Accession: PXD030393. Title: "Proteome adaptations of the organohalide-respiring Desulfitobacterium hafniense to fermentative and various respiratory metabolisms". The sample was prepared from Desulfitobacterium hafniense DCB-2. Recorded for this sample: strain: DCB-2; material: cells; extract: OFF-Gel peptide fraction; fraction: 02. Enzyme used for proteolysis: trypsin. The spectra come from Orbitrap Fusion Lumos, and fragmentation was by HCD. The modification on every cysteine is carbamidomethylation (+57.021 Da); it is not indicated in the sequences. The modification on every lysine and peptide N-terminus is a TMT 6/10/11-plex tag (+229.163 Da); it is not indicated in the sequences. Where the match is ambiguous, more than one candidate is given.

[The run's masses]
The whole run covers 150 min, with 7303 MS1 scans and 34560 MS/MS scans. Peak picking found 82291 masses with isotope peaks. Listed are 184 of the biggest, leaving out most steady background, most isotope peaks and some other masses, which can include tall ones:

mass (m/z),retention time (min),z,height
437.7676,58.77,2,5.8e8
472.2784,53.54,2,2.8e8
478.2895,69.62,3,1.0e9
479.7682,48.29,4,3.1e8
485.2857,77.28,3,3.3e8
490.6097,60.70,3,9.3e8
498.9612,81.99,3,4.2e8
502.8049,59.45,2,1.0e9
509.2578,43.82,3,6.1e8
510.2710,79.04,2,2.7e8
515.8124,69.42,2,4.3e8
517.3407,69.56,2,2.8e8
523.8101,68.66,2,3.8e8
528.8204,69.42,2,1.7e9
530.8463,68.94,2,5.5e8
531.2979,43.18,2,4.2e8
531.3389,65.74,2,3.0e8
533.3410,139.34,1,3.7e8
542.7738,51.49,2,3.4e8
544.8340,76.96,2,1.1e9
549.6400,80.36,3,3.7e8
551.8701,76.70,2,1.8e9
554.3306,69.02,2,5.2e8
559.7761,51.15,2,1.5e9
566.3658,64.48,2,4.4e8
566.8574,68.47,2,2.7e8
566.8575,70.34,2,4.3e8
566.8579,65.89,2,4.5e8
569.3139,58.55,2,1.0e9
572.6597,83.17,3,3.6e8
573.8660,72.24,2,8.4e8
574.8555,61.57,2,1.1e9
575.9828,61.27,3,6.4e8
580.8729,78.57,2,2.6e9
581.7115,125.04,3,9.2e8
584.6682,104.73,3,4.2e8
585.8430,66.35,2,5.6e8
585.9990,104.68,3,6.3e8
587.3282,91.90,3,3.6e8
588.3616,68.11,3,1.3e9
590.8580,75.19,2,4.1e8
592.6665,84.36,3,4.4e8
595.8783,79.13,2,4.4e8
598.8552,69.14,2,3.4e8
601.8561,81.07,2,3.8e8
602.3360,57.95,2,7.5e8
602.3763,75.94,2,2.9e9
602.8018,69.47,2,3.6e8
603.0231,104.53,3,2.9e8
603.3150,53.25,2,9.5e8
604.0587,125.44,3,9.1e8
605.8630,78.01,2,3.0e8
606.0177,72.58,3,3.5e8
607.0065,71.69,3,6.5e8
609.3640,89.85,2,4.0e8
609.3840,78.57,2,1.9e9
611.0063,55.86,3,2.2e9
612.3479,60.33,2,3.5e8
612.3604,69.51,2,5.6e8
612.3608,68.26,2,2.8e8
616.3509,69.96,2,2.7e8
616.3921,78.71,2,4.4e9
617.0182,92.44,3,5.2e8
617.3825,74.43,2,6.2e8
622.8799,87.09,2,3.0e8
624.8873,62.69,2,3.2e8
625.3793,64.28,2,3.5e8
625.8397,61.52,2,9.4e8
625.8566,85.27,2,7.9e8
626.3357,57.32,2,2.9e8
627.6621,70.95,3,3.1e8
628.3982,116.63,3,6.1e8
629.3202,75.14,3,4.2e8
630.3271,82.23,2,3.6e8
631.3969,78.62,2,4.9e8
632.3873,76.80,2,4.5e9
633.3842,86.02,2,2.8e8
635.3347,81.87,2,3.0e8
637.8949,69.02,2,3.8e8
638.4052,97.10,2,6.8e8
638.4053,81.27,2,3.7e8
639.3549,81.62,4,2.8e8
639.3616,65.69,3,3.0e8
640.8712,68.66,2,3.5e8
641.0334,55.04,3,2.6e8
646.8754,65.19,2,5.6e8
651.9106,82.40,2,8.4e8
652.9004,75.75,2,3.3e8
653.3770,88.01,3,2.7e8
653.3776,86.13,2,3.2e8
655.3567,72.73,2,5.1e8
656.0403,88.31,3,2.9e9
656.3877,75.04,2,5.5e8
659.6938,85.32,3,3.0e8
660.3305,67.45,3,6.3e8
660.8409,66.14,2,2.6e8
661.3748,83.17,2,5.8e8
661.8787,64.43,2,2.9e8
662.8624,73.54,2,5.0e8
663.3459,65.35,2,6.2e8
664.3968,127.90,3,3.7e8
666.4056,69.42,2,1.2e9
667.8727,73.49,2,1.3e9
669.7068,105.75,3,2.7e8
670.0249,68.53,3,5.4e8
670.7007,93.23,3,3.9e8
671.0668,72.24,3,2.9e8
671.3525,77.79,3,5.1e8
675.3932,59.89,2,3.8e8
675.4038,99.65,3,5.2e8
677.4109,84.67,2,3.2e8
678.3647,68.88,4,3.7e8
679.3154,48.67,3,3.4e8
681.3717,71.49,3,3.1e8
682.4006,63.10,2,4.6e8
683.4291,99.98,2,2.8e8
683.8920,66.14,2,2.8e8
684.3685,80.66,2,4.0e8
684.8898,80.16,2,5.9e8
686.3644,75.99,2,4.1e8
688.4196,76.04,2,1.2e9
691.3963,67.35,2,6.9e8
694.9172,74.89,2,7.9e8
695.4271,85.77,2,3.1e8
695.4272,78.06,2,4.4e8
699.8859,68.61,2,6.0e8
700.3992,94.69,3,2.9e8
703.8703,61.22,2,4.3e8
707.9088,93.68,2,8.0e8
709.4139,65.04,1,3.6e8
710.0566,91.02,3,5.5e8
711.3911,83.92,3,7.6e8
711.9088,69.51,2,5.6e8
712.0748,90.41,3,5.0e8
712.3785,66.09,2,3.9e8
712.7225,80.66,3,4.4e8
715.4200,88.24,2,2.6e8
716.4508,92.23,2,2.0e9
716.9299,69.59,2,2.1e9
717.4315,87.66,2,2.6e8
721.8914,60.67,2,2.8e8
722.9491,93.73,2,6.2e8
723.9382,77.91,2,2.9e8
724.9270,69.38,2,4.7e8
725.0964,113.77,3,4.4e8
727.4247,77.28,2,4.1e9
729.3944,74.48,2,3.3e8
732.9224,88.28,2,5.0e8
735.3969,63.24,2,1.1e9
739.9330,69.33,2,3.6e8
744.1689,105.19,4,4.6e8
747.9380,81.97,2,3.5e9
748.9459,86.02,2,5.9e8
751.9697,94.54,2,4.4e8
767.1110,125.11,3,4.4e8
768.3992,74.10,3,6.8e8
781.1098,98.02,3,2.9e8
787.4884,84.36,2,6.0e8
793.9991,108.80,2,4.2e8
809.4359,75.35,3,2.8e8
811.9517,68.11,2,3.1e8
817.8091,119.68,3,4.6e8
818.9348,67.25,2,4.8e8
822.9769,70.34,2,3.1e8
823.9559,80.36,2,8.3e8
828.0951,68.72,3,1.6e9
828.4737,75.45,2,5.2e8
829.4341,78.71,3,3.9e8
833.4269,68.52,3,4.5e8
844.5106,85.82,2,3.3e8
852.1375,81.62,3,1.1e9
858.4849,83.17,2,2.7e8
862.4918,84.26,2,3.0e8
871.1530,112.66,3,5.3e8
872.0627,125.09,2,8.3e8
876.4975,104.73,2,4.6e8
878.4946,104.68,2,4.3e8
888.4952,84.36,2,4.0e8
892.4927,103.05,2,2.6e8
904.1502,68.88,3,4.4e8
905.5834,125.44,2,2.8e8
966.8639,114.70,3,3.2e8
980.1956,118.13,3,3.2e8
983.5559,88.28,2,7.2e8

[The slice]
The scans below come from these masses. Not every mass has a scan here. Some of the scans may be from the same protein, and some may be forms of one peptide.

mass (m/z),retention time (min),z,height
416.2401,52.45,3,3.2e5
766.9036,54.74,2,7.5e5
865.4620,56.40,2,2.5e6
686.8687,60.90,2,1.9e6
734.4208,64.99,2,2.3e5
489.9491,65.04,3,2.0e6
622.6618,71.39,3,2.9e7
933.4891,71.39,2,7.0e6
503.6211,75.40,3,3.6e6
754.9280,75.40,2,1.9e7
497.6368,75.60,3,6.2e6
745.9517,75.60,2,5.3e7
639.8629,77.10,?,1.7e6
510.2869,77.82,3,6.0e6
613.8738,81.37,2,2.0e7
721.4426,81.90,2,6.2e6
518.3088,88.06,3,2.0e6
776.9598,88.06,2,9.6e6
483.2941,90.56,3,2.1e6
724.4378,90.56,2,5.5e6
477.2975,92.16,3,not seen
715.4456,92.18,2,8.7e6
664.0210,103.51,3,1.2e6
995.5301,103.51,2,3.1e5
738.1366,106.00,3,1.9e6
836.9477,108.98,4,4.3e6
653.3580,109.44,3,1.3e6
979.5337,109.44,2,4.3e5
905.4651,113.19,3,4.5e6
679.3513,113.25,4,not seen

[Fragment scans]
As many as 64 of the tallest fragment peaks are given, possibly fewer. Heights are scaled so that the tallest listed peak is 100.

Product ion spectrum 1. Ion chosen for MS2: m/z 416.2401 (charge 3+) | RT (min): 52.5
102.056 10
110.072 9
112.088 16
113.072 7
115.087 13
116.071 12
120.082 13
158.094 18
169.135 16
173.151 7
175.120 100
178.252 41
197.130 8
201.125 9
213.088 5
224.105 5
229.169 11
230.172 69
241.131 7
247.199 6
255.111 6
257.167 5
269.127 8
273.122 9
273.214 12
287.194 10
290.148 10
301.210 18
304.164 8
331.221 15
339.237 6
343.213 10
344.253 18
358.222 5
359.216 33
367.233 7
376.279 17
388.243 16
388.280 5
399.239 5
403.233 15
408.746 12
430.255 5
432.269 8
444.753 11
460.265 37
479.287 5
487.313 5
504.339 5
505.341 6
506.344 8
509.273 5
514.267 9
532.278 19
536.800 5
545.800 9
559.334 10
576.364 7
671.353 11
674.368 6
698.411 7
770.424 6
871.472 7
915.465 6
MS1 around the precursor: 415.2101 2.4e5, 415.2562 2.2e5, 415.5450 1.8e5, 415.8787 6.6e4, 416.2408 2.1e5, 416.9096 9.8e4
Ranking: {"ETVRELDR": "high, 99%"}
Protein: ATP-dependent protease ATPase subunit HslU (hslU, B8FRG8)
Peak identities: 102.056 imm. E, 112.088 imm. R-NH3, 158.094 y1-NH3, 175.120 y1, 201.125 int(TV), 230.172 cleaved tag, 273.122 y2-NH3, 290.148 y2, 331.221 a1, 358.222 b4++, 359.216 b1, 399.239 int(REL), 403.233 y3, 432.269 a2, 444.753 y7++, 460.265 b2, 479.287 b6++, 514.267 y4-H2O, 532.278 y4, 536.800 b7++, 559.334 b3, 671.353 y5-NH3, 698.411 b4-NH3, 770.424 y6-NH3, 871.472 y7-NH3

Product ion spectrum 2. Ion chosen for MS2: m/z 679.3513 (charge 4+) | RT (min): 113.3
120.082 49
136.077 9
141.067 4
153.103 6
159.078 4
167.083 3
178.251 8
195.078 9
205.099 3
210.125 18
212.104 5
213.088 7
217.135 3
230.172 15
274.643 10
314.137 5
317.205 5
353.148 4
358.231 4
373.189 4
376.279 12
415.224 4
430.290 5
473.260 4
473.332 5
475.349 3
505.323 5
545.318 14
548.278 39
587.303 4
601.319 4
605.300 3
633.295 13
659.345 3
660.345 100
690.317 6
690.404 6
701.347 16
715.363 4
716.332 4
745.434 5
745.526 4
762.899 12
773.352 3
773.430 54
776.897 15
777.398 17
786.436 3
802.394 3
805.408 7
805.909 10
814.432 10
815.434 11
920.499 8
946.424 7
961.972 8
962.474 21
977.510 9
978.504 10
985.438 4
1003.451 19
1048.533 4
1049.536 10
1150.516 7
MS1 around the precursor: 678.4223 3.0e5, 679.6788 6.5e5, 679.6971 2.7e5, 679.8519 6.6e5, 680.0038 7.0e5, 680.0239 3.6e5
Ranking: {"QENNSSNPFQFLFNQGQEK": "fairly high, 90%"}
Protein: ATP-dependent protease ATPase subunit HslU (hslU, B8FRG8)
Peak identities: 120.082 imm. F, 230.172 cleaved tag, 358.231 b1, 376.279 y1, 505.323 y2, 601.319 b3, 690.404 y4, 715.363 b4, 802.394 b5, 1048.533 y16-H2O++

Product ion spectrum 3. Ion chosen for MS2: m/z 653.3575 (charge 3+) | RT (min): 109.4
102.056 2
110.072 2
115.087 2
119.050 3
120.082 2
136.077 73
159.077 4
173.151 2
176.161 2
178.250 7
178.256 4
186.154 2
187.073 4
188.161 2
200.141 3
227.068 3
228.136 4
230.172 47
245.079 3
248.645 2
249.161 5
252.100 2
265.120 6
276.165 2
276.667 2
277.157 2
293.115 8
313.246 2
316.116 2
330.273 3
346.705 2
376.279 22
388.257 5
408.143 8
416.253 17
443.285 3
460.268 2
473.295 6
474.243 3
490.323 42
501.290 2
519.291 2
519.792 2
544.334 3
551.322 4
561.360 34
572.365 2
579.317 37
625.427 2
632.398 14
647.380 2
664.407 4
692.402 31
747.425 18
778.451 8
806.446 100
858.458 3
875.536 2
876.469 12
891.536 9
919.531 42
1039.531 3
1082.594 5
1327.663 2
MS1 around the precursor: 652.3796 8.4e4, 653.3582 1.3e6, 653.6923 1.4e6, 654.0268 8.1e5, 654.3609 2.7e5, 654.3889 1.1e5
Ranking: {"WYLNLYEDAANK": "high, 99%"}
Protein: Uncharacterized protein (Dhaf_2184, B8FSK7)
Peak identities: 102.056 imm. E, 136.077 imm. Y, 159.077 int(DA-CO), 187.073 int(DA), 200.141 int(LN-CO), 227.068 int(ED-H2O), 228.136 int(LN), 230.172 cleaved tag, 245.079 int(ED), 249.161 int(YL-CO), 265.120 int(YE-CO), 277.157 int(YL), 293.115 int(YE), 316.116 int(EDA), 376.279 y1, 388.257 a1, 408.143 int(YED), 416.253 b1, 473.295 y2-NH3, 490.323 y2, 544.334 y3-NH3, 551.322 a2, 561.360 y3, 579.317 b2, 632.398 y4, 664.407 a3, 692.402 b3, 747.425 y5, 778.451 a4, 806.446 b4, 858.458 y6-H2O, 876.469 y6, 891.536 a5, 919.531 b5, 1039.531 y7, 1082.594 b6

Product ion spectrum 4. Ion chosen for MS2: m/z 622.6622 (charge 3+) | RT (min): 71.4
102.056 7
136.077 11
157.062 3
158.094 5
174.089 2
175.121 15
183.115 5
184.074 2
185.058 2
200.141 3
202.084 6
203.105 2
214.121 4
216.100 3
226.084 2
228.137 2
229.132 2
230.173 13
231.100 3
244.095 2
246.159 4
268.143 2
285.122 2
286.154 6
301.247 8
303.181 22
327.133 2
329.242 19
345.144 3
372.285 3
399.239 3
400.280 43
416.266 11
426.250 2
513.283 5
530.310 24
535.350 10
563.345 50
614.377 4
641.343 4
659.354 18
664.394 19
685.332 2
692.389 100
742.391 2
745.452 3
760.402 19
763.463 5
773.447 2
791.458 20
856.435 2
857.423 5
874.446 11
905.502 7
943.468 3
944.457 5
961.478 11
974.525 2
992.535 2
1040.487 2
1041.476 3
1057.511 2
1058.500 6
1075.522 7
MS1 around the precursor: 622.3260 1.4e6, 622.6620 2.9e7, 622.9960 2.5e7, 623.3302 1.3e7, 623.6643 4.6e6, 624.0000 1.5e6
Ranking: {"VAYEVNSNTENIGAR": "high, 99%"}
Protein: ATP-dependent protease ATPase subunit HslU (hslU, B8FRG8)
Peak identities: 102.056 imm. E, 136.077 imm. Y, 158.094 y1-NH3, 174.089 int(NS-CO), 175.121 y1, 184.074 int(NS-H2O), 200.141 int(NI-CO), 202.084 int(NS), 203.105 int(TE-CO), 214.121 int(VN), 216.100 int(NT), 226.084 int(EN-H2O), 228.137 int(NI), 229.132 y2-NH3, 230.173 cleaved tag, 231.100 int(TE), 244.095 int(EN), 246.159 y2, 286.154 y3-NH3, 301.247 a1, 303.181 y3, 327.133 int(NTE-H2O), 329.242 b1, 345.144 int(NTE), 372.285 a2, 399.239 y4-NH3, 400.280 b2, 416.266 y4, 513.283 y5-NH3, 530.310 y5, 535.350 a3, 563.345 b3, 641.343 y6-H2O, 659.354 y6, 664.394 a4, 692.389 b4, 742.391 y7-H2O, 760.402 y7, 763.463 a5, 773.447 b5-H2O, 791.458 b5, 856.435 y8-H2O, 857.423 y8-NH3, 874.446 y8, 905.502 b6, 943.468 y9-H2O, 944.457 y9-NH3, 961.478 y9, 974.525 b7-H2O, 992.535 b7, 1057.511 y10-H2O, 1058.500 y10-NH3, 1075.522 y10

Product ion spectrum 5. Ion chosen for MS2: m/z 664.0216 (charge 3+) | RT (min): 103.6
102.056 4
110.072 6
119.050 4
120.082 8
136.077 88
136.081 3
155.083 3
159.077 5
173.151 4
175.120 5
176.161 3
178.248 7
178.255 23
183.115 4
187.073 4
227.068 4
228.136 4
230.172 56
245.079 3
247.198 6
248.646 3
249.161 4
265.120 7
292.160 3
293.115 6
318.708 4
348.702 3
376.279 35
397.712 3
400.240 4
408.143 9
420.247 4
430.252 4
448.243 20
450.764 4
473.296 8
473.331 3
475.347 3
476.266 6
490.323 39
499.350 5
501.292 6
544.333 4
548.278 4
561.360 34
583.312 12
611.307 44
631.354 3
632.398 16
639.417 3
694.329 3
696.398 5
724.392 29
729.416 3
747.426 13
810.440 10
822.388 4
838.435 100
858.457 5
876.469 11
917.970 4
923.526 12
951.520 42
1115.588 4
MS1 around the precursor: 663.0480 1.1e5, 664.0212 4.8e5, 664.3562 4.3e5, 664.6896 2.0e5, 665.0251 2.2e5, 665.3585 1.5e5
Compared with scan 3, this peptide measures about 31.99 Da heavier. Recurring here: that scan's y1, y2, y3, y4, y5 and y6. Moved by the same mass: that scan's b1 to 448.243, b2 to 611.307, b3 to 724.392, b4 to 838.435, b5 to 951.520.
Ranking: {"W[Dioxidation]YLNLYEDAANK": "fairly high, 90%"}
Protein: Uncharacterized protein (Dhaf_2184, B8FSK7)
Peak identities: 102.056 imm. E, 136.077 imm. Y, 159.077 int(DA-CO), 187.073 int(DA), 227.068 int(ED-H2O), 228.136 int(LN), 230.172 cleaved tag, 245.079 int(ED), 265.120 int(YE-CO), 293.115 int(YE), 376.279 y1, 408.143 int(YED), 420.247 a1, 448.243 b1, 473.296 y2-NH3, 490.323 y2, 544.333 y3-NH3, 561.360 y3, 583.312 a2, 611.307 b2, 632.398 y4, 696.398 a3, 724.392 b3, 729.416 y5-H2O, 747.426 y5, 810.440 a4, 838.435 b4, 858.457 y6-H2O, 876.469 y6, 923.526 a5, 951.520 b5

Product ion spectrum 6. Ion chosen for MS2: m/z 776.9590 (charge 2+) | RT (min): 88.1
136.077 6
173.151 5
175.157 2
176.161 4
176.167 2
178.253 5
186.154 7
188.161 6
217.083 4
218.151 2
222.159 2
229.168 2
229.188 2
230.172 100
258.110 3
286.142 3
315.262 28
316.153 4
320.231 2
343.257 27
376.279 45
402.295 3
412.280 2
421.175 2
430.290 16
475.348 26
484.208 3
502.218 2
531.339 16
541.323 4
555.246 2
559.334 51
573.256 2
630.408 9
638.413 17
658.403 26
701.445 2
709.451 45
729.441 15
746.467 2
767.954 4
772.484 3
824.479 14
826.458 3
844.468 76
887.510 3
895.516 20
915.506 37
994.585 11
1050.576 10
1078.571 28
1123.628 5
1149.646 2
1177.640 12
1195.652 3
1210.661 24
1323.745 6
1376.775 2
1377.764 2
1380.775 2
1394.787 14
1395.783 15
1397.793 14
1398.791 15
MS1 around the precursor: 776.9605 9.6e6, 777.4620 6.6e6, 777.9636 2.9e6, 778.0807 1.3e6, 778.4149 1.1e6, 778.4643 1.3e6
Ranking: {"ISEVADAYVK": "high, 99%"}
Protein: RNA binding S1 domain protein (Dhaf_0142, B8FZC7)
Peak identities: 136.077 imm. Y, 217.083 int(SE), 230.172 cleaved tag, 258.110 int(ADA), 286.142 int(VAD), 315.262 a1, 316.153 int(SEV), 343.257 b1, 376.279 y1, 402.295 a2, 412.280 b2-H2O, 421.175 int(ADAY), 430.290 b2, 475.348 y2, 531.339 a3, 541.323 b3-H2O, 559.334 b3, 630.408 a4, 638.413 y3, 658.403 b4, 701.445 a5, 709.451 y4, 729.441 b5, 767.954 precursor-H2O++, 824.479 y5, 826.458 b6-H2O, 844.468 b6, 887.510 a7, 895.516 y6, 915.506 b7, 994.585 y7, 1050.576 a8, 1078.571 b8, 1123.628 y8, 1149.646 a9, 1177.640 b9, 1210.661 y9

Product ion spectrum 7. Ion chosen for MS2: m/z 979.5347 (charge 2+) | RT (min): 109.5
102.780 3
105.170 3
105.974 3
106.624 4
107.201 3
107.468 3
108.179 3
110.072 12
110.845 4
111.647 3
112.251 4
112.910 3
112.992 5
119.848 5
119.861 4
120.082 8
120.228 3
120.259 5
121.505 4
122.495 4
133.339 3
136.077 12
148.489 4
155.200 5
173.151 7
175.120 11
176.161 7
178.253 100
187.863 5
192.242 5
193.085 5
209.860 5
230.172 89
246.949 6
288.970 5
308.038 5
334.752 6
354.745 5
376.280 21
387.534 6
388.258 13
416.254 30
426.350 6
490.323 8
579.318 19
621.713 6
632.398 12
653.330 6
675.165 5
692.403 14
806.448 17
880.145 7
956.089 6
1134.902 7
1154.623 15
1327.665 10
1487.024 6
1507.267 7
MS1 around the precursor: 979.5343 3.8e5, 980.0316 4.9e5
Same neutral mass as scan 3, in a different charge state and at about the same time. The peaks in common include scan 3's b1, b2, b3, b4, y1, y2 and y4.
Ranking: {"WYLNLYEDAANK": "high, 99%"}
Protein: Uncharacterized protein (Dhaf_2184, B8FSK7)
Peak identities: 136.077 imm. Y, 230.172 cleaved tag, 376.280 y1, 388.258 a1, 416.254 b1, 490.323 y2, 579.318 b2, 632.398 y4, 692.403 b3, 806.448 b4

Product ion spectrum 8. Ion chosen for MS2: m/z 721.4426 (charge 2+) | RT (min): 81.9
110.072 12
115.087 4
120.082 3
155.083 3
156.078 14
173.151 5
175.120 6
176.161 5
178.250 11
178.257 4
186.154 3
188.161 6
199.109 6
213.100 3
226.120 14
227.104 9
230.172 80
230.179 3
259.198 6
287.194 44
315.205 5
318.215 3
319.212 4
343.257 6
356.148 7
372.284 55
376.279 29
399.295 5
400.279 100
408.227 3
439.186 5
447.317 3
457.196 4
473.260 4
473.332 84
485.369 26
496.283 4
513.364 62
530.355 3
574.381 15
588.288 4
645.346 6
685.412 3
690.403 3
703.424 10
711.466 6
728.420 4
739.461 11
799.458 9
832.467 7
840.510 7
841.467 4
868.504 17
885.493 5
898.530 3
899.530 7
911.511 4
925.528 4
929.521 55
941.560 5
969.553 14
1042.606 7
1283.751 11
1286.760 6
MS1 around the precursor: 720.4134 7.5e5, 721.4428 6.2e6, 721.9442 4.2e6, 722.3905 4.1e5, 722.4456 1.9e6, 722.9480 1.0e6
Ranking: {"GLLPEETPK": "high, 99%"}
Protein: Uncharacterized protein (Dhaf_2184, B8FSK7)
Peak identities: 199.109 int(TP), 227.104 int(PE), 230.172 cleaved tag, 259.198 a1, 287.194 b1, 356.148 int(PEE), 372.284 a2, 376.279 y1, 400.279 b2, 408.227 y5-NH3++, 457.196 int(PEET), 473.332 y2, 485.369 a3, 513.364 b3, 574.381 y3, 685.412 y4-H2O, 703.424 y4, 711.466 a5, 739.461 b5, 832.467 y5, 840.510 a6, 868.504 b6, 911.511 y6-H2O, 929.521 y6, 941.560 a7, 969.553 b7, 1042.606 y7

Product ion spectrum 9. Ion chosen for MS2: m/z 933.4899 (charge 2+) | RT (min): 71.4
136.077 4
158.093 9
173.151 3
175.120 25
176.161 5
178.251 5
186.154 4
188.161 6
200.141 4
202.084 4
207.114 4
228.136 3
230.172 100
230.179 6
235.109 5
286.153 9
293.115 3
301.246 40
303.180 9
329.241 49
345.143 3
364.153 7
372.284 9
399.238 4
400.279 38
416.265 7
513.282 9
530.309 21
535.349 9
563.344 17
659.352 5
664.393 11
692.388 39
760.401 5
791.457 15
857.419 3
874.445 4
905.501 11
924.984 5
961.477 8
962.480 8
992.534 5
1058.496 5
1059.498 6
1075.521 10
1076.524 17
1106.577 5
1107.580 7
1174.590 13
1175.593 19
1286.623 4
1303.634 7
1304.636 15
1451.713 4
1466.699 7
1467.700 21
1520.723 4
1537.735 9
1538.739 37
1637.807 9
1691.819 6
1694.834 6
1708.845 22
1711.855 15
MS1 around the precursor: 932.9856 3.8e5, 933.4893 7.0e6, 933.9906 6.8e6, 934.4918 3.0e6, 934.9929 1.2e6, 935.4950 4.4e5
The same neutral mass as scan 4, in a different charge state and at about the same time. Recurring here: that scan's y3, y4, y5, y6, y7, y8, y9 and y10.
Ranking: {"VAYEVNSNTENIGAR": "high, 99%"}
Protein: ATP-dependent protease ATPase subunit HslU (hslU, B8FRG8)
Peak identities: 136.077 imm. Y, 158.093 y1-NH3, 175.120 y1, 200.141 int(NI-CO), 202.084 int(NS), 207.114 int(AY-CO), 228.136 int(NI), 230.172 cleaved tag, 235.109 int(AY), 286.153 y3-NH3, 293.115 int(YE), 301.246 a1, 303.180 y3, 329.241 b1, 345.143 int(NTE), 364.153 int(AYE), 372.284 a2, 399.238 y4-NH3, 400.279 b2, 416.265 y4, 513.282 y5-NH3, 530.309 y5, 535.349 a3, 563.344 b3, 659.352 y6, 664.393 a4, 692.388 b4, 760.401 y7, 791.457 b5, 857.419 y8-NH3, 874.445 y8, 905.501 b6, 924.984 precursor-NH3++, 961.477 y9, 962.480 y9 isotope, 992.534 b7, 1058.496 y10-NH3, 1059.498 y10-NH3 isotope, 1075.521 y10, 1106.577 b8, 1107.580 b8 isotope, 1174.590 y11, 1175.593 y11 isotope, 1303.634 y12, 1466.699 y13, 1520.723 y14-NH3, 1537.735 y14

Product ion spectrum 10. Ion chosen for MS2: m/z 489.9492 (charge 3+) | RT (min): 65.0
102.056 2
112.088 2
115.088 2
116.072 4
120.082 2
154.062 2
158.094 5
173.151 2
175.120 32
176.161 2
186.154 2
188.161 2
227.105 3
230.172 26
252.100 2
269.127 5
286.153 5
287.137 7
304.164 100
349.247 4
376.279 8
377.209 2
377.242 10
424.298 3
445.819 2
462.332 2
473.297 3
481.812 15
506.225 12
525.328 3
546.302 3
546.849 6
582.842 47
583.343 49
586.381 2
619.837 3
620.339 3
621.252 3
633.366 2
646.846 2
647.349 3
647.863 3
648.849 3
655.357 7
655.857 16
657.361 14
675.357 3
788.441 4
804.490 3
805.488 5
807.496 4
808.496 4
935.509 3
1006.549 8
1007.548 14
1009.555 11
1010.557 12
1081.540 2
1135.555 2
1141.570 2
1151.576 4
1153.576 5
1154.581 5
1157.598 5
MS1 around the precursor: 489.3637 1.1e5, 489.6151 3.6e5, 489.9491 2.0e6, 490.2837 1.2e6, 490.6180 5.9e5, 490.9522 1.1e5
Ranking: {"FIKDSDER": "high, 99%"}
Protein: RNA binding S1 domain protein (Dhaf_0142, B8FZC7)
Peak identities: 102.056 imm. E, 112.088 imm. R-NH3, 120.082 imm. F, 158.094 y1-NH3, 175.120 y1, 230.172 cleaved tag, 286.153 y2-H2O, 287.137 y2-NH3, 304.164 y2, 349.247 a1, 377.242 b1, 424.298 b3++, 462.332 a2, 473.297 b4-NH3++, 481.812 b4++, 506.225 y4, 525.328 b5++, 546.302 y7++, 582.842 b6++, 583.343 b6++ isotope, 586.381 int(IKD), 621.252 y5, 675.357 int(KDSD)

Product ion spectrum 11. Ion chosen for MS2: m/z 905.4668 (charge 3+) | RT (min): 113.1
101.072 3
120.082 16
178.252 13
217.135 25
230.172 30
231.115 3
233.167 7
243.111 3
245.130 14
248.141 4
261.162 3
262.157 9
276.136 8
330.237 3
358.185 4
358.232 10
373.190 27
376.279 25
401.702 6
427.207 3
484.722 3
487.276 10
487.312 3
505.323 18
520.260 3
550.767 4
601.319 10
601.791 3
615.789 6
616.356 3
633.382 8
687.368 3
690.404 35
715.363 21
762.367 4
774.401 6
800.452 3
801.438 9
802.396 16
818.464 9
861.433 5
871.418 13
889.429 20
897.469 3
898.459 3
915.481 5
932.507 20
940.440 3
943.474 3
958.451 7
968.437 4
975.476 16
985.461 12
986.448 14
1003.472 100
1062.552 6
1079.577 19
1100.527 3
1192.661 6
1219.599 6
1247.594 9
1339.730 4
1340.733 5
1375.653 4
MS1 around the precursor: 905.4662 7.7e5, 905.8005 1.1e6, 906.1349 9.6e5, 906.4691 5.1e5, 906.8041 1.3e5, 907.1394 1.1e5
Same neutral mass as scan 2, at another charge and at about the same time. Shared peaks include that scan's b1, b3, b4, b5, y1, y2 and y4.
Ranking: {"QENNSSNPFQFLFNQGQEK": "high, 99%"}
Protein: ATP-dependent protease ATPase subunit HslU (hslU, B8FRG8)
Peak identities: 101.072 imm. Q, 120.082 imm. F, 217.135 int(PF-CO), 230.172 cleaved tag, 233.167 int(FL-CO), 243.111 int(NQ), 245.130 int(PF), 248.141 int(FQ-CO), 261.162 int(FL), 276.136 int(FQ), 330.237 a1, 358.232 b1, 373.190 int(PFQ), 376.279 y1, 487.276 b2, 487.312 y2-H2O, 505.323 y2, 520.260 int(PFQF), 601.319 b3, 616.356 y3-NH3, 633.382 y3, 687.368 a4, 690.404 y4, 715.363 b4, 774.401 a5, 800.452 y5-H2O, 801.438 y5-NH3, 802.396 b5, 818.464 y5, 861.433 a6, 871.418 b6-H2O, 889.429 b6, 915.481 y6-NH3, 932.507 y6, 975.476 a7, 985.461 b7-H2O, 986.448 b7-NH3, 1003.472 b7, 1062.552 y7-NH3, 1079.577 y7, 1100.527 b8, 1192.661 y8, 1219.599 a9, 1247.594 b9, 1339.730 y9, 1340.733 y9 isotope, 1375.653 b10

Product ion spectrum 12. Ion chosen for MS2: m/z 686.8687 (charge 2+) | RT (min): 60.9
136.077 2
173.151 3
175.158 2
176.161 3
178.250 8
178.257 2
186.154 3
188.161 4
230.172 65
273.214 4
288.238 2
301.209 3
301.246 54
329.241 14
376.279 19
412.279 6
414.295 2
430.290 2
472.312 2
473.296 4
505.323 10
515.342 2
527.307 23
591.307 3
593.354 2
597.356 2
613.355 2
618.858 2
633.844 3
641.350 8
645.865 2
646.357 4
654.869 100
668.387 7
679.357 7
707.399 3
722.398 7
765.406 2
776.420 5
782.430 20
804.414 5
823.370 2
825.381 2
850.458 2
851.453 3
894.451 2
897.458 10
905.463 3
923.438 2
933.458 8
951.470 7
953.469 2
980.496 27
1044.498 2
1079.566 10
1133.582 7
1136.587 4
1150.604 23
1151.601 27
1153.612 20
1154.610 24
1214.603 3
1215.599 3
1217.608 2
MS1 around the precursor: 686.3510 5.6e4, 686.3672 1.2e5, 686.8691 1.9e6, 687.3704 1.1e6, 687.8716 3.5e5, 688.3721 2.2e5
Ranking: {"VM[Oxidation]DNYEK": "high, 99%"}
Protein: Lytic transglycosylase catalytic (Dhaf_2473, B8FU87)
Peak identities: 136.077 imm. Y, 230.172 cleaved tag, 301.246 a1, 329.241 b1, 376.279 y1, 412.279 b2-CH4SO, 505.323 y2, 527.307 b3-CH4SO, 591.307 b3, 641.350 b4-CH4SO, 654.869 precursor-CH4SO++, 668.387 y3, 765.406 y4-NH3, 782.430 y4, 804.414 b5-CH4SO, 897.458 y5, 933.458 b6-CH4SO, 980.496 y6-CH4SO, 1044.498 y6

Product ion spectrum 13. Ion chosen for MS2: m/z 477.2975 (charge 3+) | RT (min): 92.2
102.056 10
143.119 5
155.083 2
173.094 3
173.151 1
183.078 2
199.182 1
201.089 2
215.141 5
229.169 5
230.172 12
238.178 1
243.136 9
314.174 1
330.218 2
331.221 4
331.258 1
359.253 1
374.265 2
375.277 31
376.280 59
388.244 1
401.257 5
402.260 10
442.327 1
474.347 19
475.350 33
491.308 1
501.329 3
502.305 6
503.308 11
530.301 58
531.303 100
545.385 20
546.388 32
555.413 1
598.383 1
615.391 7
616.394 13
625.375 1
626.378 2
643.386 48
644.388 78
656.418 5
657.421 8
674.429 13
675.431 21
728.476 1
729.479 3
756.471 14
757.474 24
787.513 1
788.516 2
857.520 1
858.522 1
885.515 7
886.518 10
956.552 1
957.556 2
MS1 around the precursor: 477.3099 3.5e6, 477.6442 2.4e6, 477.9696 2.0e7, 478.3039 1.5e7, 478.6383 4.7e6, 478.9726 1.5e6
Ranking: {"GTIPLDLDK": "fairly high, 90%"}
Protein: Uncharacterized protein (Dhaf_2184, B8FSK7)
Peak identities: 230.172 cleaved tag, 359.253 y1-NH3, 376.280 y1, 388.244 b2, 491.308 y2, 501.329 b3, 598.383 b4

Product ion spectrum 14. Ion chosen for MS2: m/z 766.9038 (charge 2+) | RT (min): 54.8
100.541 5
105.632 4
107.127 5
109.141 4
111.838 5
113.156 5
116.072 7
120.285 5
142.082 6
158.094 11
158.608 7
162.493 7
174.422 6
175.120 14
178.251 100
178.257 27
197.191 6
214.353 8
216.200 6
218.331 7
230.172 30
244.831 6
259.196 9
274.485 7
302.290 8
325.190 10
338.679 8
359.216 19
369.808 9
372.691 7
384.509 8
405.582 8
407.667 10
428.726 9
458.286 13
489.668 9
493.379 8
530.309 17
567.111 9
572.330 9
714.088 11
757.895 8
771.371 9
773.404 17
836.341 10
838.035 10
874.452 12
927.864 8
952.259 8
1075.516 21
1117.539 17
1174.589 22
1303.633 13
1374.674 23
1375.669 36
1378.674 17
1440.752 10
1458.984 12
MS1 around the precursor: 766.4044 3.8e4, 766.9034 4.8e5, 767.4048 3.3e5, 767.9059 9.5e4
Compared with scan 4, the neutral mass is about 333.17 Da lighter. Shared peaks include scan 4's y1, y5 and y10. Shifted by that mass: scan 4's b4 to 359.216 (b1 here), b5 to 458.286 (b2 here), b6 to 572.330 (b3 here).
Ranking: {"EVNSNTENIGAR": "high, 99%"}
Protein: ATP-dependent protease ATPase subunit HslU (hslU, B8FRG8)
Peak identities: 158.094 y1-NH3, 175.120 y1, 230.172 cleaved tag, 359.216 b1, 458.286 b2, 530.309 y5, 572.330 b3, 757.895 precursor-H2O++, 773.404 b5, 874.452 b6, 1075.516 y10, 1117.539 b8, 1174.589 y11

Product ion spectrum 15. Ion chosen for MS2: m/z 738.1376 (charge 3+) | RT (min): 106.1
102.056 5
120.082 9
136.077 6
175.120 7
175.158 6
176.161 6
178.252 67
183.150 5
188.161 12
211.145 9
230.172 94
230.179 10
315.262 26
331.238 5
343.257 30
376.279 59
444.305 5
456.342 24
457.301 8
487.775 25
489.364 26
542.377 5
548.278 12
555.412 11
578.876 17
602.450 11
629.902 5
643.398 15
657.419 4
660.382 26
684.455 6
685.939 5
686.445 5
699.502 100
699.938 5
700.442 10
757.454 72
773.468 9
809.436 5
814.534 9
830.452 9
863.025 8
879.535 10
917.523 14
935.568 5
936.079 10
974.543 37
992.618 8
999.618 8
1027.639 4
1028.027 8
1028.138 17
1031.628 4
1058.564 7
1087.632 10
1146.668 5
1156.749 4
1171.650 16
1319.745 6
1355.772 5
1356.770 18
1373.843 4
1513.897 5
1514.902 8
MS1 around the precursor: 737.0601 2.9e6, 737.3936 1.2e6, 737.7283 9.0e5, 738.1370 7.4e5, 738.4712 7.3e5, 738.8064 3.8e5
Ranking: {"IIVEKDELDPLLK": "high, 99%"}
Protein: DUF445 domain-containing protein (Dhaf_4524, B8FWM7)
Peak identities: 102.056 imm. E, 183.150 int(PL-CO), 211.145 int(PL), 230.172 cleaved tag, 315.262 a1, 343.257 b1, 376.279 y1, 456.342 b2, 489.364 y2, 555.412 b3, 578.876 b6++, 602.450 y3, 643.398 b7++, 684.455 b4, 699.502 y4, 699.938 b8++, 757.454 b9++, 814.534 y5, 935.568 y12++, 1156.749 b6, 1513.897 b9, 1514.902 b9 isotope

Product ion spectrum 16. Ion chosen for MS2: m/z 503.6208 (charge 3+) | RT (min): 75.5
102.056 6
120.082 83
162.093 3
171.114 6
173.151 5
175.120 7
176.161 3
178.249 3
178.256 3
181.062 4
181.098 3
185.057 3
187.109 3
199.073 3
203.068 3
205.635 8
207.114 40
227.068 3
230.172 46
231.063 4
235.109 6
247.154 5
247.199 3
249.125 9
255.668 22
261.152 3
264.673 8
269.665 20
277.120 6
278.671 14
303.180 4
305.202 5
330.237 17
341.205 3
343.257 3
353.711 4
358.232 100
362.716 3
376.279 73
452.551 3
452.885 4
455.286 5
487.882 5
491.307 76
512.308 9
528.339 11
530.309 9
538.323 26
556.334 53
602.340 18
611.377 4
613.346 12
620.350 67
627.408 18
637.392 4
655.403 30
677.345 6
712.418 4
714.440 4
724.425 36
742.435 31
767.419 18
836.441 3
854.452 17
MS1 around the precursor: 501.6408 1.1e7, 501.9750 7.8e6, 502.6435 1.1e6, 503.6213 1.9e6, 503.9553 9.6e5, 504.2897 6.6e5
Ranking: {"QPTVSFEDK": "high, 99%"}
Protein: RNA binding S1 domain protein (Dhaf_0142, B8FZC7)
Peak identities: 102.056 imm. E, 120.082 imm. F, 187.109 int(VS), 207.114 int(SF-CO), 230.172 cleaved tag, 235.109 int(SF), 249.125 int(FE-CO), 277.120 int(FE), 330.237 a1, 358.232 b1, 376.279 y1, 455.286 b2, 491.307 y2, 528.339 a3, 538.323 b3-H2O, 556.334 b3, 602.340 y3-H2O, 620.350 y3, 627.408 a4, 637.392 b4-H2O, 655.403 b4, 714.440 a5, 724.425 b5-H2O, 742.435 b5, 767.419 y4, 836.441 y5-H2O, 854.452 y5

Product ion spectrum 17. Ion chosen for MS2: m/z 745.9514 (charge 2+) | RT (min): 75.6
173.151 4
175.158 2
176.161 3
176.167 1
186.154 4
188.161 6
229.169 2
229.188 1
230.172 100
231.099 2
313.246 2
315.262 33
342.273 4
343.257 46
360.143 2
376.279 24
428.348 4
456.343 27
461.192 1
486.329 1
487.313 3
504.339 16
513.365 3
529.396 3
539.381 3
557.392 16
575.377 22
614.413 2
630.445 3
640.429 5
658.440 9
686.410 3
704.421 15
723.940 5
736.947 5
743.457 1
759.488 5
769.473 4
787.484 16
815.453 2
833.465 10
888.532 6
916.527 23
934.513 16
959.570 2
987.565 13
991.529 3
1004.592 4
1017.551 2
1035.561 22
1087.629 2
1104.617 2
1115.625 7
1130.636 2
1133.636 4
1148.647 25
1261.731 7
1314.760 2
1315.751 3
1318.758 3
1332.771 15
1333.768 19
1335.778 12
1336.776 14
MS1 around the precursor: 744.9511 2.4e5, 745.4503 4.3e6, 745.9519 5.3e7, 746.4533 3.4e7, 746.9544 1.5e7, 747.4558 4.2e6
Ranking: {"ILTTEEAQK": "high, 99%"}
Protein: ATP-dependent protease ATPase subunit HslU (hslU, B8FRG8)
Peak identities: 230.172 cleaved tag, 231.099 int(TE), 315.262 a1, 343.257 b1, 360.143 int(TEE), 376.279 y1, 428.348 a2, 456.343 b2, 461.192 int(TTEE), 486.329 y2-H2O, 487.313 y2-NH3, 504.339 y2, 529.396 a3, 539.381 b3-H2O, 557.392 b3, 575.377 y3, 630.445 a4, 640.429 b4-H2O, 658.440 b4, 686.410 y4-H2O, 704.421 y4, 736.947 precursor-H2O++, 759.488 a5, 769.473 b5-H2O, 787.484 b5, 815.453 y5-H2O, 833.465 y5, 888.532 a6, 916.527 b6, 934.513 y6, 959.570 a7, 987.565 b7, 1017.551 y7-H2O, 1035.561 y7, 1087.629 a8, 1115.625 b8, 1130.636 y8-H2O, 1148.647 y8

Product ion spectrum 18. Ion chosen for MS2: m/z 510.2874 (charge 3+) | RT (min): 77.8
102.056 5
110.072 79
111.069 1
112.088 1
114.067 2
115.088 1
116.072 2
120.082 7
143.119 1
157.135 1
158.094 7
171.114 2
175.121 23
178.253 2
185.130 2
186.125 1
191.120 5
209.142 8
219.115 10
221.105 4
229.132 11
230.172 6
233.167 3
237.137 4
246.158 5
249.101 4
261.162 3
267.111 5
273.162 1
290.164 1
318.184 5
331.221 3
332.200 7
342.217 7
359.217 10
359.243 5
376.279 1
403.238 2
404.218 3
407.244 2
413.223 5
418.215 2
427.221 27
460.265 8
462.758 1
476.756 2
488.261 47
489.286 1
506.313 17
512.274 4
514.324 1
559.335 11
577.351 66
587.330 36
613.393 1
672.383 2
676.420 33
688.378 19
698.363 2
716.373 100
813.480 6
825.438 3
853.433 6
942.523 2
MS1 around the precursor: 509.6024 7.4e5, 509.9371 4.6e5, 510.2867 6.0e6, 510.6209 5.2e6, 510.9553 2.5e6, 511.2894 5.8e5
Ranking: {"EEVEHVAFLAR": "high, 99%"}
Protein: Aspartyl/glutamyl-tRNA(Asn/Gln) amidotransferase subunit C (gatC, B8FP45)
Peak identities: 102.056 imm. E, 110.072 imm. H, 112.088 imm. R-NH3, 120.082 imm. F, 143.119 int(VA-CO), 157.135 int(LA-CO), 158.094 y1-NH3, 171.114 int(VA), 175.121 y1, 185.130 int(LA), 191.120 int(AF-CO), 209.142 int(HV-CO), 219.115 int(AF), 229.132 y2-NH3, 230.172 cleaved tag, 233.167 int(FL-CO), 237.137 int(HV), 246.158 y2, 249.101 int(EH-H2O), 261.162 int(FL), 267.111 int(EH), 318.184 int(VAF), 331.221 a1, 332.200 int(AFL), 342.217 y3-NH3, 359.217 b1, 359.243 y3, 403.238 int(AFLA), 407.244 y7++, 418.215 b5-H2O++, 427.221 b5++, 460.265 a2, 462.758 y8-H2O++, 476.756 b6++, 488.261 b2, 489.286 y4-NH3, 506.313 y4, 512.274 b7++, 559.335 a3, 577.351 y5, 587.330 b3, 676.420 y6, 688.378 a4, 698.363 b4-H2O, 716.373 b4, 813.480 y7, 825.438 a5, 853.433 b5, 942.523 y8

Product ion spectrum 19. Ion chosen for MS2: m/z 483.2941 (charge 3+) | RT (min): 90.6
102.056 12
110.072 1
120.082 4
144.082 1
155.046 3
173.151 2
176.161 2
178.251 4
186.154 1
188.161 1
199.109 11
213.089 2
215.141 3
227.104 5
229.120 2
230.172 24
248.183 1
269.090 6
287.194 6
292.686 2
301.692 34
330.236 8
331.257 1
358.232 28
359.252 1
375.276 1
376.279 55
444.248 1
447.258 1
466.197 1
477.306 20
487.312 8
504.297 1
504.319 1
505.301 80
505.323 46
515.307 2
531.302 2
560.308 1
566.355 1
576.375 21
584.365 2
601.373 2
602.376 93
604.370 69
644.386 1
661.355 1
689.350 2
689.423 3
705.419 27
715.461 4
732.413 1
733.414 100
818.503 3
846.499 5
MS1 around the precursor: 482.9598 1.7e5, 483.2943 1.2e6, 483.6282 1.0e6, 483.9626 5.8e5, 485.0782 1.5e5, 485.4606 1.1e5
Ranking: {"GAFVELPEK": "high, 99%"}
Protein: RNA binding S1 domain protein (Dhaf_0142, B8FZC7)
Peak identities: 102.056 imm. E, 120.082 imm. F, 199.109 int(PE-CO), 227.104 int(PE), 229.120 int(VE), 230.172 cleaved tag, 287.194 b1, 292.686 y3-H2O++, 301.692 y3++, 330.236 a2, 358.232 b2, 359.252 y1-NH3, 376.279 y1, 477.306 a3, 487.312 y2-H2O, 505.301 b3, 505.323 y2, 576.375 a4, 584.365 y3-H2O, 602.376 y3, 604.370 b4, 705.419 a5, 715.461 y4, 733.414 b5, 818.503 a6, 846.499 b6

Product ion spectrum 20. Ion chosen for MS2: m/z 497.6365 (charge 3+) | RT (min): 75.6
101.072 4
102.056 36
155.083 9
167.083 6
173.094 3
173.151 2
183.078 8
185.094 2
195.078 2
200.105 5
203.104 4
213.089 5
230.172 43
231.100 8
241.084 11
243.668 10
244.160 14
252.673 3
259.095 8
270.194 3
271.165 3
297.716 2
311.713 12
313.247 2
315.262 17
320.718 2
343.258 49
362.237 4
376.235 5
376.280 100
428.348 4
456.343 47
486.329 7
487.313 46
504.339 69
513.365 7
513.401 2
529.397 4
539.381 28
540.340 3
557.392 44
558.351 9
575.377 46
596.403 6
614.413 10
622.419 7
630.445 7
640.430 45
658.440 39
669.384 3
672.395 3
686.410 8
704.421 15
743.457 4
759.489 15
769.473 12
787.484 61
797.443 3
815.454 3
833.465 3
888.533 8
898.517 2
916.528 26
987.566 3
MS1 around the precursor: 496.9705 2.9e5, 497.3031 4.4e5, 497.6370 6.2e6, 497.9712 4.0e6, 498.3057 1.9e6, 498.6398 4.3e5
The same neutral mass as scan 17, at another charge and at about the same time. Shared peaks include scan 17's b5, b6, b7, y1, y2, y3, y4 and y5.
Ranking: {"ILTTEEAQK": "high, 99%"}
Protein: ATP-dependent protease ATPase subunit HslU (hslU, B8FRG8)
Peak identities: 101.072 imm. Q, 102.056 imm. E, 185.094 int(TT-H2O), 200.105 int(AQ), 203.104 int(TT), 213.089 int(TE-H2O), 230.172 cleaved tag, 231.100 int(TE), 241.084 int(EE-H2O), 244.160 y2-NH3++, 252.673 y2++, 259.095 int(EE), 315.262 a1, 343.258 b1, 376.280 y1, 428.348 a2, 456.343 b2, 486.329 y2-H2O, 487.313 y2-NH3, 504.339 y2, 529.397 a3, 539.381 b3-H2O, 557.392 b3, 558.351 y3-NH3, 575.377 y3, 630.445 a4, 640.430 b4-H2O, 658.440 b4, 686.410 y4-H2O, 704.421 y4, 759.489 a5, 769.473 b5-H2O, 787.484 b5, 815.454 y5-H2O, 833.465 y5, 888.533 a6, 898.517 b6-H2O, 916.528 b6, 987.566 b7

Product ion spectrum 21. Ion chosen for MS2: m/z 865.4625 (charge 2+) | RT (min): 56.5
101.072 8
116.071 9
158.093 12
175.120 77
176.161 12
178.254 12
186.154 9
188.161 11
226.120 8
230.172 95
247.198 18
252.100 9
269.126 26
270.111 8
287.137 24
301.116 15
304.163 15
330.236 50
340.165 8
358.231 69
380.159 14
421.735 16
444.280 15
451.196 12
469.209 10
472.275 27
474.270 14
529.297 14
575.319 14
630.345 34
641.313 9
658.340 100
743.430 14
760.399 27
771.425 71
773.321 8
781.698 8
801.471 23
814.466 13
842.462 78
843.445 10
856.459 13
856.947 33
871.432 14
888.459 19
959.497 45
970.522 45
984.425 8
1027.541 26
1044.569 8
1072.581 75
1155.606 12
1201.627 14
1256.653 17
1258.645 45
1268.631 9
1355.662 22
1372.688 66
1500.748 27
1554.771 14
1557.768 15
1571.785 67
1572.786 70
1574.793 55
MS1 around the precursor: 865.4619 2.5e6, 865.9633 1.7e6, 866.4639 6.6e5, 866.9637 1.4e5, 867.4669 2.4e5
Ranking: {"QNGELAQGQTAVER": "high, 99%"}
Protein: Uncharacterized protein (Dhaf_2184, B8FSK7)
Peak identities: 101.072 imm. Q, 158.093 y1-NH3, 175.120 y1, 230.172 cleaved tag, 287.137 y2-NH3, 301.116 int(NGE), 304.163 y2, 330.236 a1, 358.231 b1, 444.280 a2, 472.275 b2, 474.270 y4, 529.297 b3, 575.319 y5, 630.345 a4, 641.313 b4-NH3, 658.340 b4, 743.430 a5, 760.399 y7, 771.425 b5, 814.466 a6, 842.462 b6, 856.459 precursor-H2O++, 856.947 precursor-NH3++, 871.432 y8-NH3, 888.459 y8, 959.497 y9, 970.522 b7, 1027.541 b8, 1072.581 y10, 1155.606 b9, 1201.627 y11, 1256.653 b10, 1258.645 y12, 1355.662 y13-NH3, 1372.688 y13

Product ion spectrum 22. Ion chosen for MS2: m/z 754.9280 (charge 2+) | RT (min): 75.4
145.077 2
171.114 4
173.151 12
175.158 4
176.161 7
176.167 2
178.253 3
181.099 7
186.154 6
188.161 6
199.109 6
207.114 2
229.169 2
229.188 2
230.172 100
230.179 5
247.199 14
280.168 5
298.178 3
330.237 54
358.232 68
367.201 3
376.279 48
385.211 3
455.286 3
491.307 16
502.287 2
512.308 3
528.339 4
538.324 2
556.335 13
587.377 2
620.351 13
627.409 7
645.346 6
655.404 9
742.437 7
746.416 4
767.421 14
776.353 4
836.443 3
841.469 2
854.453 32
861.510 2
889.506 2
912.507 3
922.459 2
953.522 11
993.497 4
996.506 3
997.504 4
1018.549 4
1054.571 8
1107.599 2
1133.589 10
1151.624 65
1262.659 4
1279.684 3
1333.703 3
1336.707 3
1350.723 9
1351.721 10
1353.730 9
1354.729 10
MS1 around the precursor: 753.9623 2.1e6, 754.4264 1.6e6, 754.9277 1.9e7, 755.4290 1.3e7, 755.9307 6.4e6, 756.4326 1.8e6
The same neutral mass as scan 16, in a different charge state and at about the same time. The peaks in common include scan 16's b3, b4, b5, y1, y2, y3, y4 and y5.
Ranking: {"QPTVSFEDK": "high, 99%"}
Protein: RNA binding S1 domain protein (Dhaf_0142, B8FZC7)
Peak identities: 171.114 int(PT-CO), 181.099 int(PT-H2O), 199.109 int(PT), 230.172 cleaved tag, 280.168 int(PTV-H2O), 298.178 int(PTV), 330.237 a1, 358.232 b1, 376.279 y1, 385.211 int(PTVS), 455.286 b2, 491.307 y2, 528.339 a3, 538.324 b3-H2O, 556.335 b3, 620.351 y3, 627.409 a4, 655.404 b4, 742.437 b5, 746.416 precursor-NH3++, 767.421 y4, 836.443 y5-H2O, 854.453 y5, 861.510 a6, 889.506 b6, 953.522 y6, 1018.549 b7, 1054.571 y7, 1151.624 y8

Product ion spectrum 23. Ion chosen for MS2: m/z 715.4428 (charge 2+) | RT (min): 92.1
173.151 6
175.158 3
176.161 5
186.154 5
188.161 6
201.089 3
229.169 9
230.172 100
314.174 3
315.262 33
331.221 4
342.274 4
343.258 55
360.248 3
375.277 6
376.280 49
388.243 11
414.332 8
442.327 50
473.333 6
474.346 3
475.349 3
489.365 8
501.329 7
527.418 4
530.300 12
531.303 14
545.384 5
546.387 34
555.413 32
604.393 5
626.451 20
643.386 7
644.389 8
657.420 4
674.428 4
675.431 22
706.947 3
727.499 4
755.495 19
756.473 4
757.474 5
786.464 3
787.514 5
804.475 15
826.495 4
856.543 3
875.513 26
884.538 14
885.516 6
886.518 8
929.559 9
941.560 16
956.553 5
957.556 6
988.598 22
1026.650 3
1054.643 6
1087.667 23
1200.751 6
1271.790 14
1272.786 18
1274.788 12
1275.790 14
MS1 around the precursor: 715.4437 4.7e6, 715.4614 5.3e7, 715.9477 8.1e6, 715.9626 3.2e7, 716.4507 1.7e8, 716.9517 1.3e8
The same neutral mass as scan 13, in a different charge state and at about the same time. The peaks in common include scan 13's b2, b3 and y1.
Ranking: {"GTIPLDLDK": "fairly high, 90%"}
Protein: Uncharacterized protein (Dhaf_2184, B8FSK7)
Peak identities: 230.172 cleaved tag, 360.248 a2, 376.280 y1, 388.243 b2, 473.333 a3, 501.329 b3, 604.393 y3, 826.495 b6, 929.559 y6

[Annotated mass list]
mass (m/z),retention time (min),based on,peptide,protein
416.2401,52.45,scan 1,ETVRELDR,hslU
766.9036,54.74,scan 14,EVNSNTENIGAR,hslU
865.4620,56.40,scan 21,QNGELAQGQTAVER,Uncharacterized protein (B8FSK7)
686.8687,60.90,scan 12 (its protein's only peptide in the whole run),VM[Oxidation]DNYEK,Lytic transglycosylase catalytic (B8FU87) (rests on one peptide)
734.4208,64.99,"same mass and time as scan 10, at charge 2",FIKDSDER,RNA binding S1 domain protein (B8FZC7)
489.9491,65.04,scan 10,FIKDSDER,RNA binding S1 domain protein (B8FZC7)
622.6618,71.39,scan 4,VAYEVNSNTENIGAR,hslU
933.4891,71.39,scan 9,VAYEVNSNTENIGAR,hslU
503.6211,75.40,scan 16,QPTVSFEDK,RNA binding S1 domain protein (B8FZC7)
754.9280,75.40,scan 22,QPTVSFEDK,RNA binding S1 domain protein (B8FZC7)
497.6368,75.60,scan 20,ILTTEEAQK,hslU
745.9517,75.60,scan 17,ILTTEEAQK,hslU
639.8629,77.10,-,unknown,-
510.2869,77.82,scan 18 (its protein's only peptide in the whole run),EEVEHVAFLAR,gatC (rests on one peptide)
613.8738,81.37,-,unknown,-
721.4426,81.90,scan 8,GLLPEETPK,Uncharacterized protein (B8FSK7)
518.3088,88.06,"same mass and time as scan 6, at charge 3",ISEVADAYVK,RNA binding S1 domain protein (B8FZC7)
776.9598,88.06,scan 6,ISEVADAYVK,RNA binding S1 domain protein (B8FZC7)
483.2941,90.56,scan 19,GAFVELPEK,RNA binding S1 domain protein (B8FZC7)
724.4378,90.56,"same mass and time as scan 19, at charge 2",GAFVELPEK,RNA binding S1 domain protein (B8FZC7)
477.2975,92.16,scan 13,GTIPLDLDK,Uncharacterized protein (B8FSK7)
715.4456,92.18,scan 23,GTIPLDLDK,Uncharacterized protein (B8FSK7)
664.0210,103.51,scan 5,W[Dioxidation]YLNLYEDAANK,Uncharacterized protein (B8FSK7)
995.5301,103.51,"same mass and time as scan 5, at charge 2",W[Dioxidation]YLNLYEDAANK,Uncharacterized protein (B8FSK7)
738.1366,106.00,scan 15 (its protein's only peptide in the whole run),IIVEKDELDPLLK,DUF445 domain-containing protein (B8FWM7) (rests on one peptide)
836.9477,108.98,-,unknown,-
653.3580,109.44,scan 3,WYLNLYEDAANK,Uncharacterized protein (B8FSK7)
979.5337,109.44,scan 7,WYLNLYEDAANK,Uncharacterized protein (B8FSK7)
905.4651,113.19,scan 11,QENNSSNPFQFLFNQGQEK,hslU
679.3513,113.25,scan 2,QENNSSNPFQFLFNQGQEK,hslU

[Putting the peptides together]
- Scans 1, 2, 4, 9, 11, 14, 17 and 20: 5 peptides of ATP-dependent protease ATPase subunit HslU (hslU, B8FRG8). These scans cover residues 8-15, 141-159, 238-246 and 393-407 of its 458 residues.
- Scans 3, 5, 7, 8, 13, 21 and 23: 4 peptides of Uncharacterized protein (Dhaf_2184, B8FSK7). These scans cover residues 99-107, 386-394, 462-475 and 645-656 of its 709 residues.
- Scans 6, 10, 16, 19 and 22: 4 peptides of RNA binding S1 domain protein (Dhaf_0142, B8FZC7). These scans cover residues 20-28, 35-44, 89-97 and 101-108 of its 128 residues.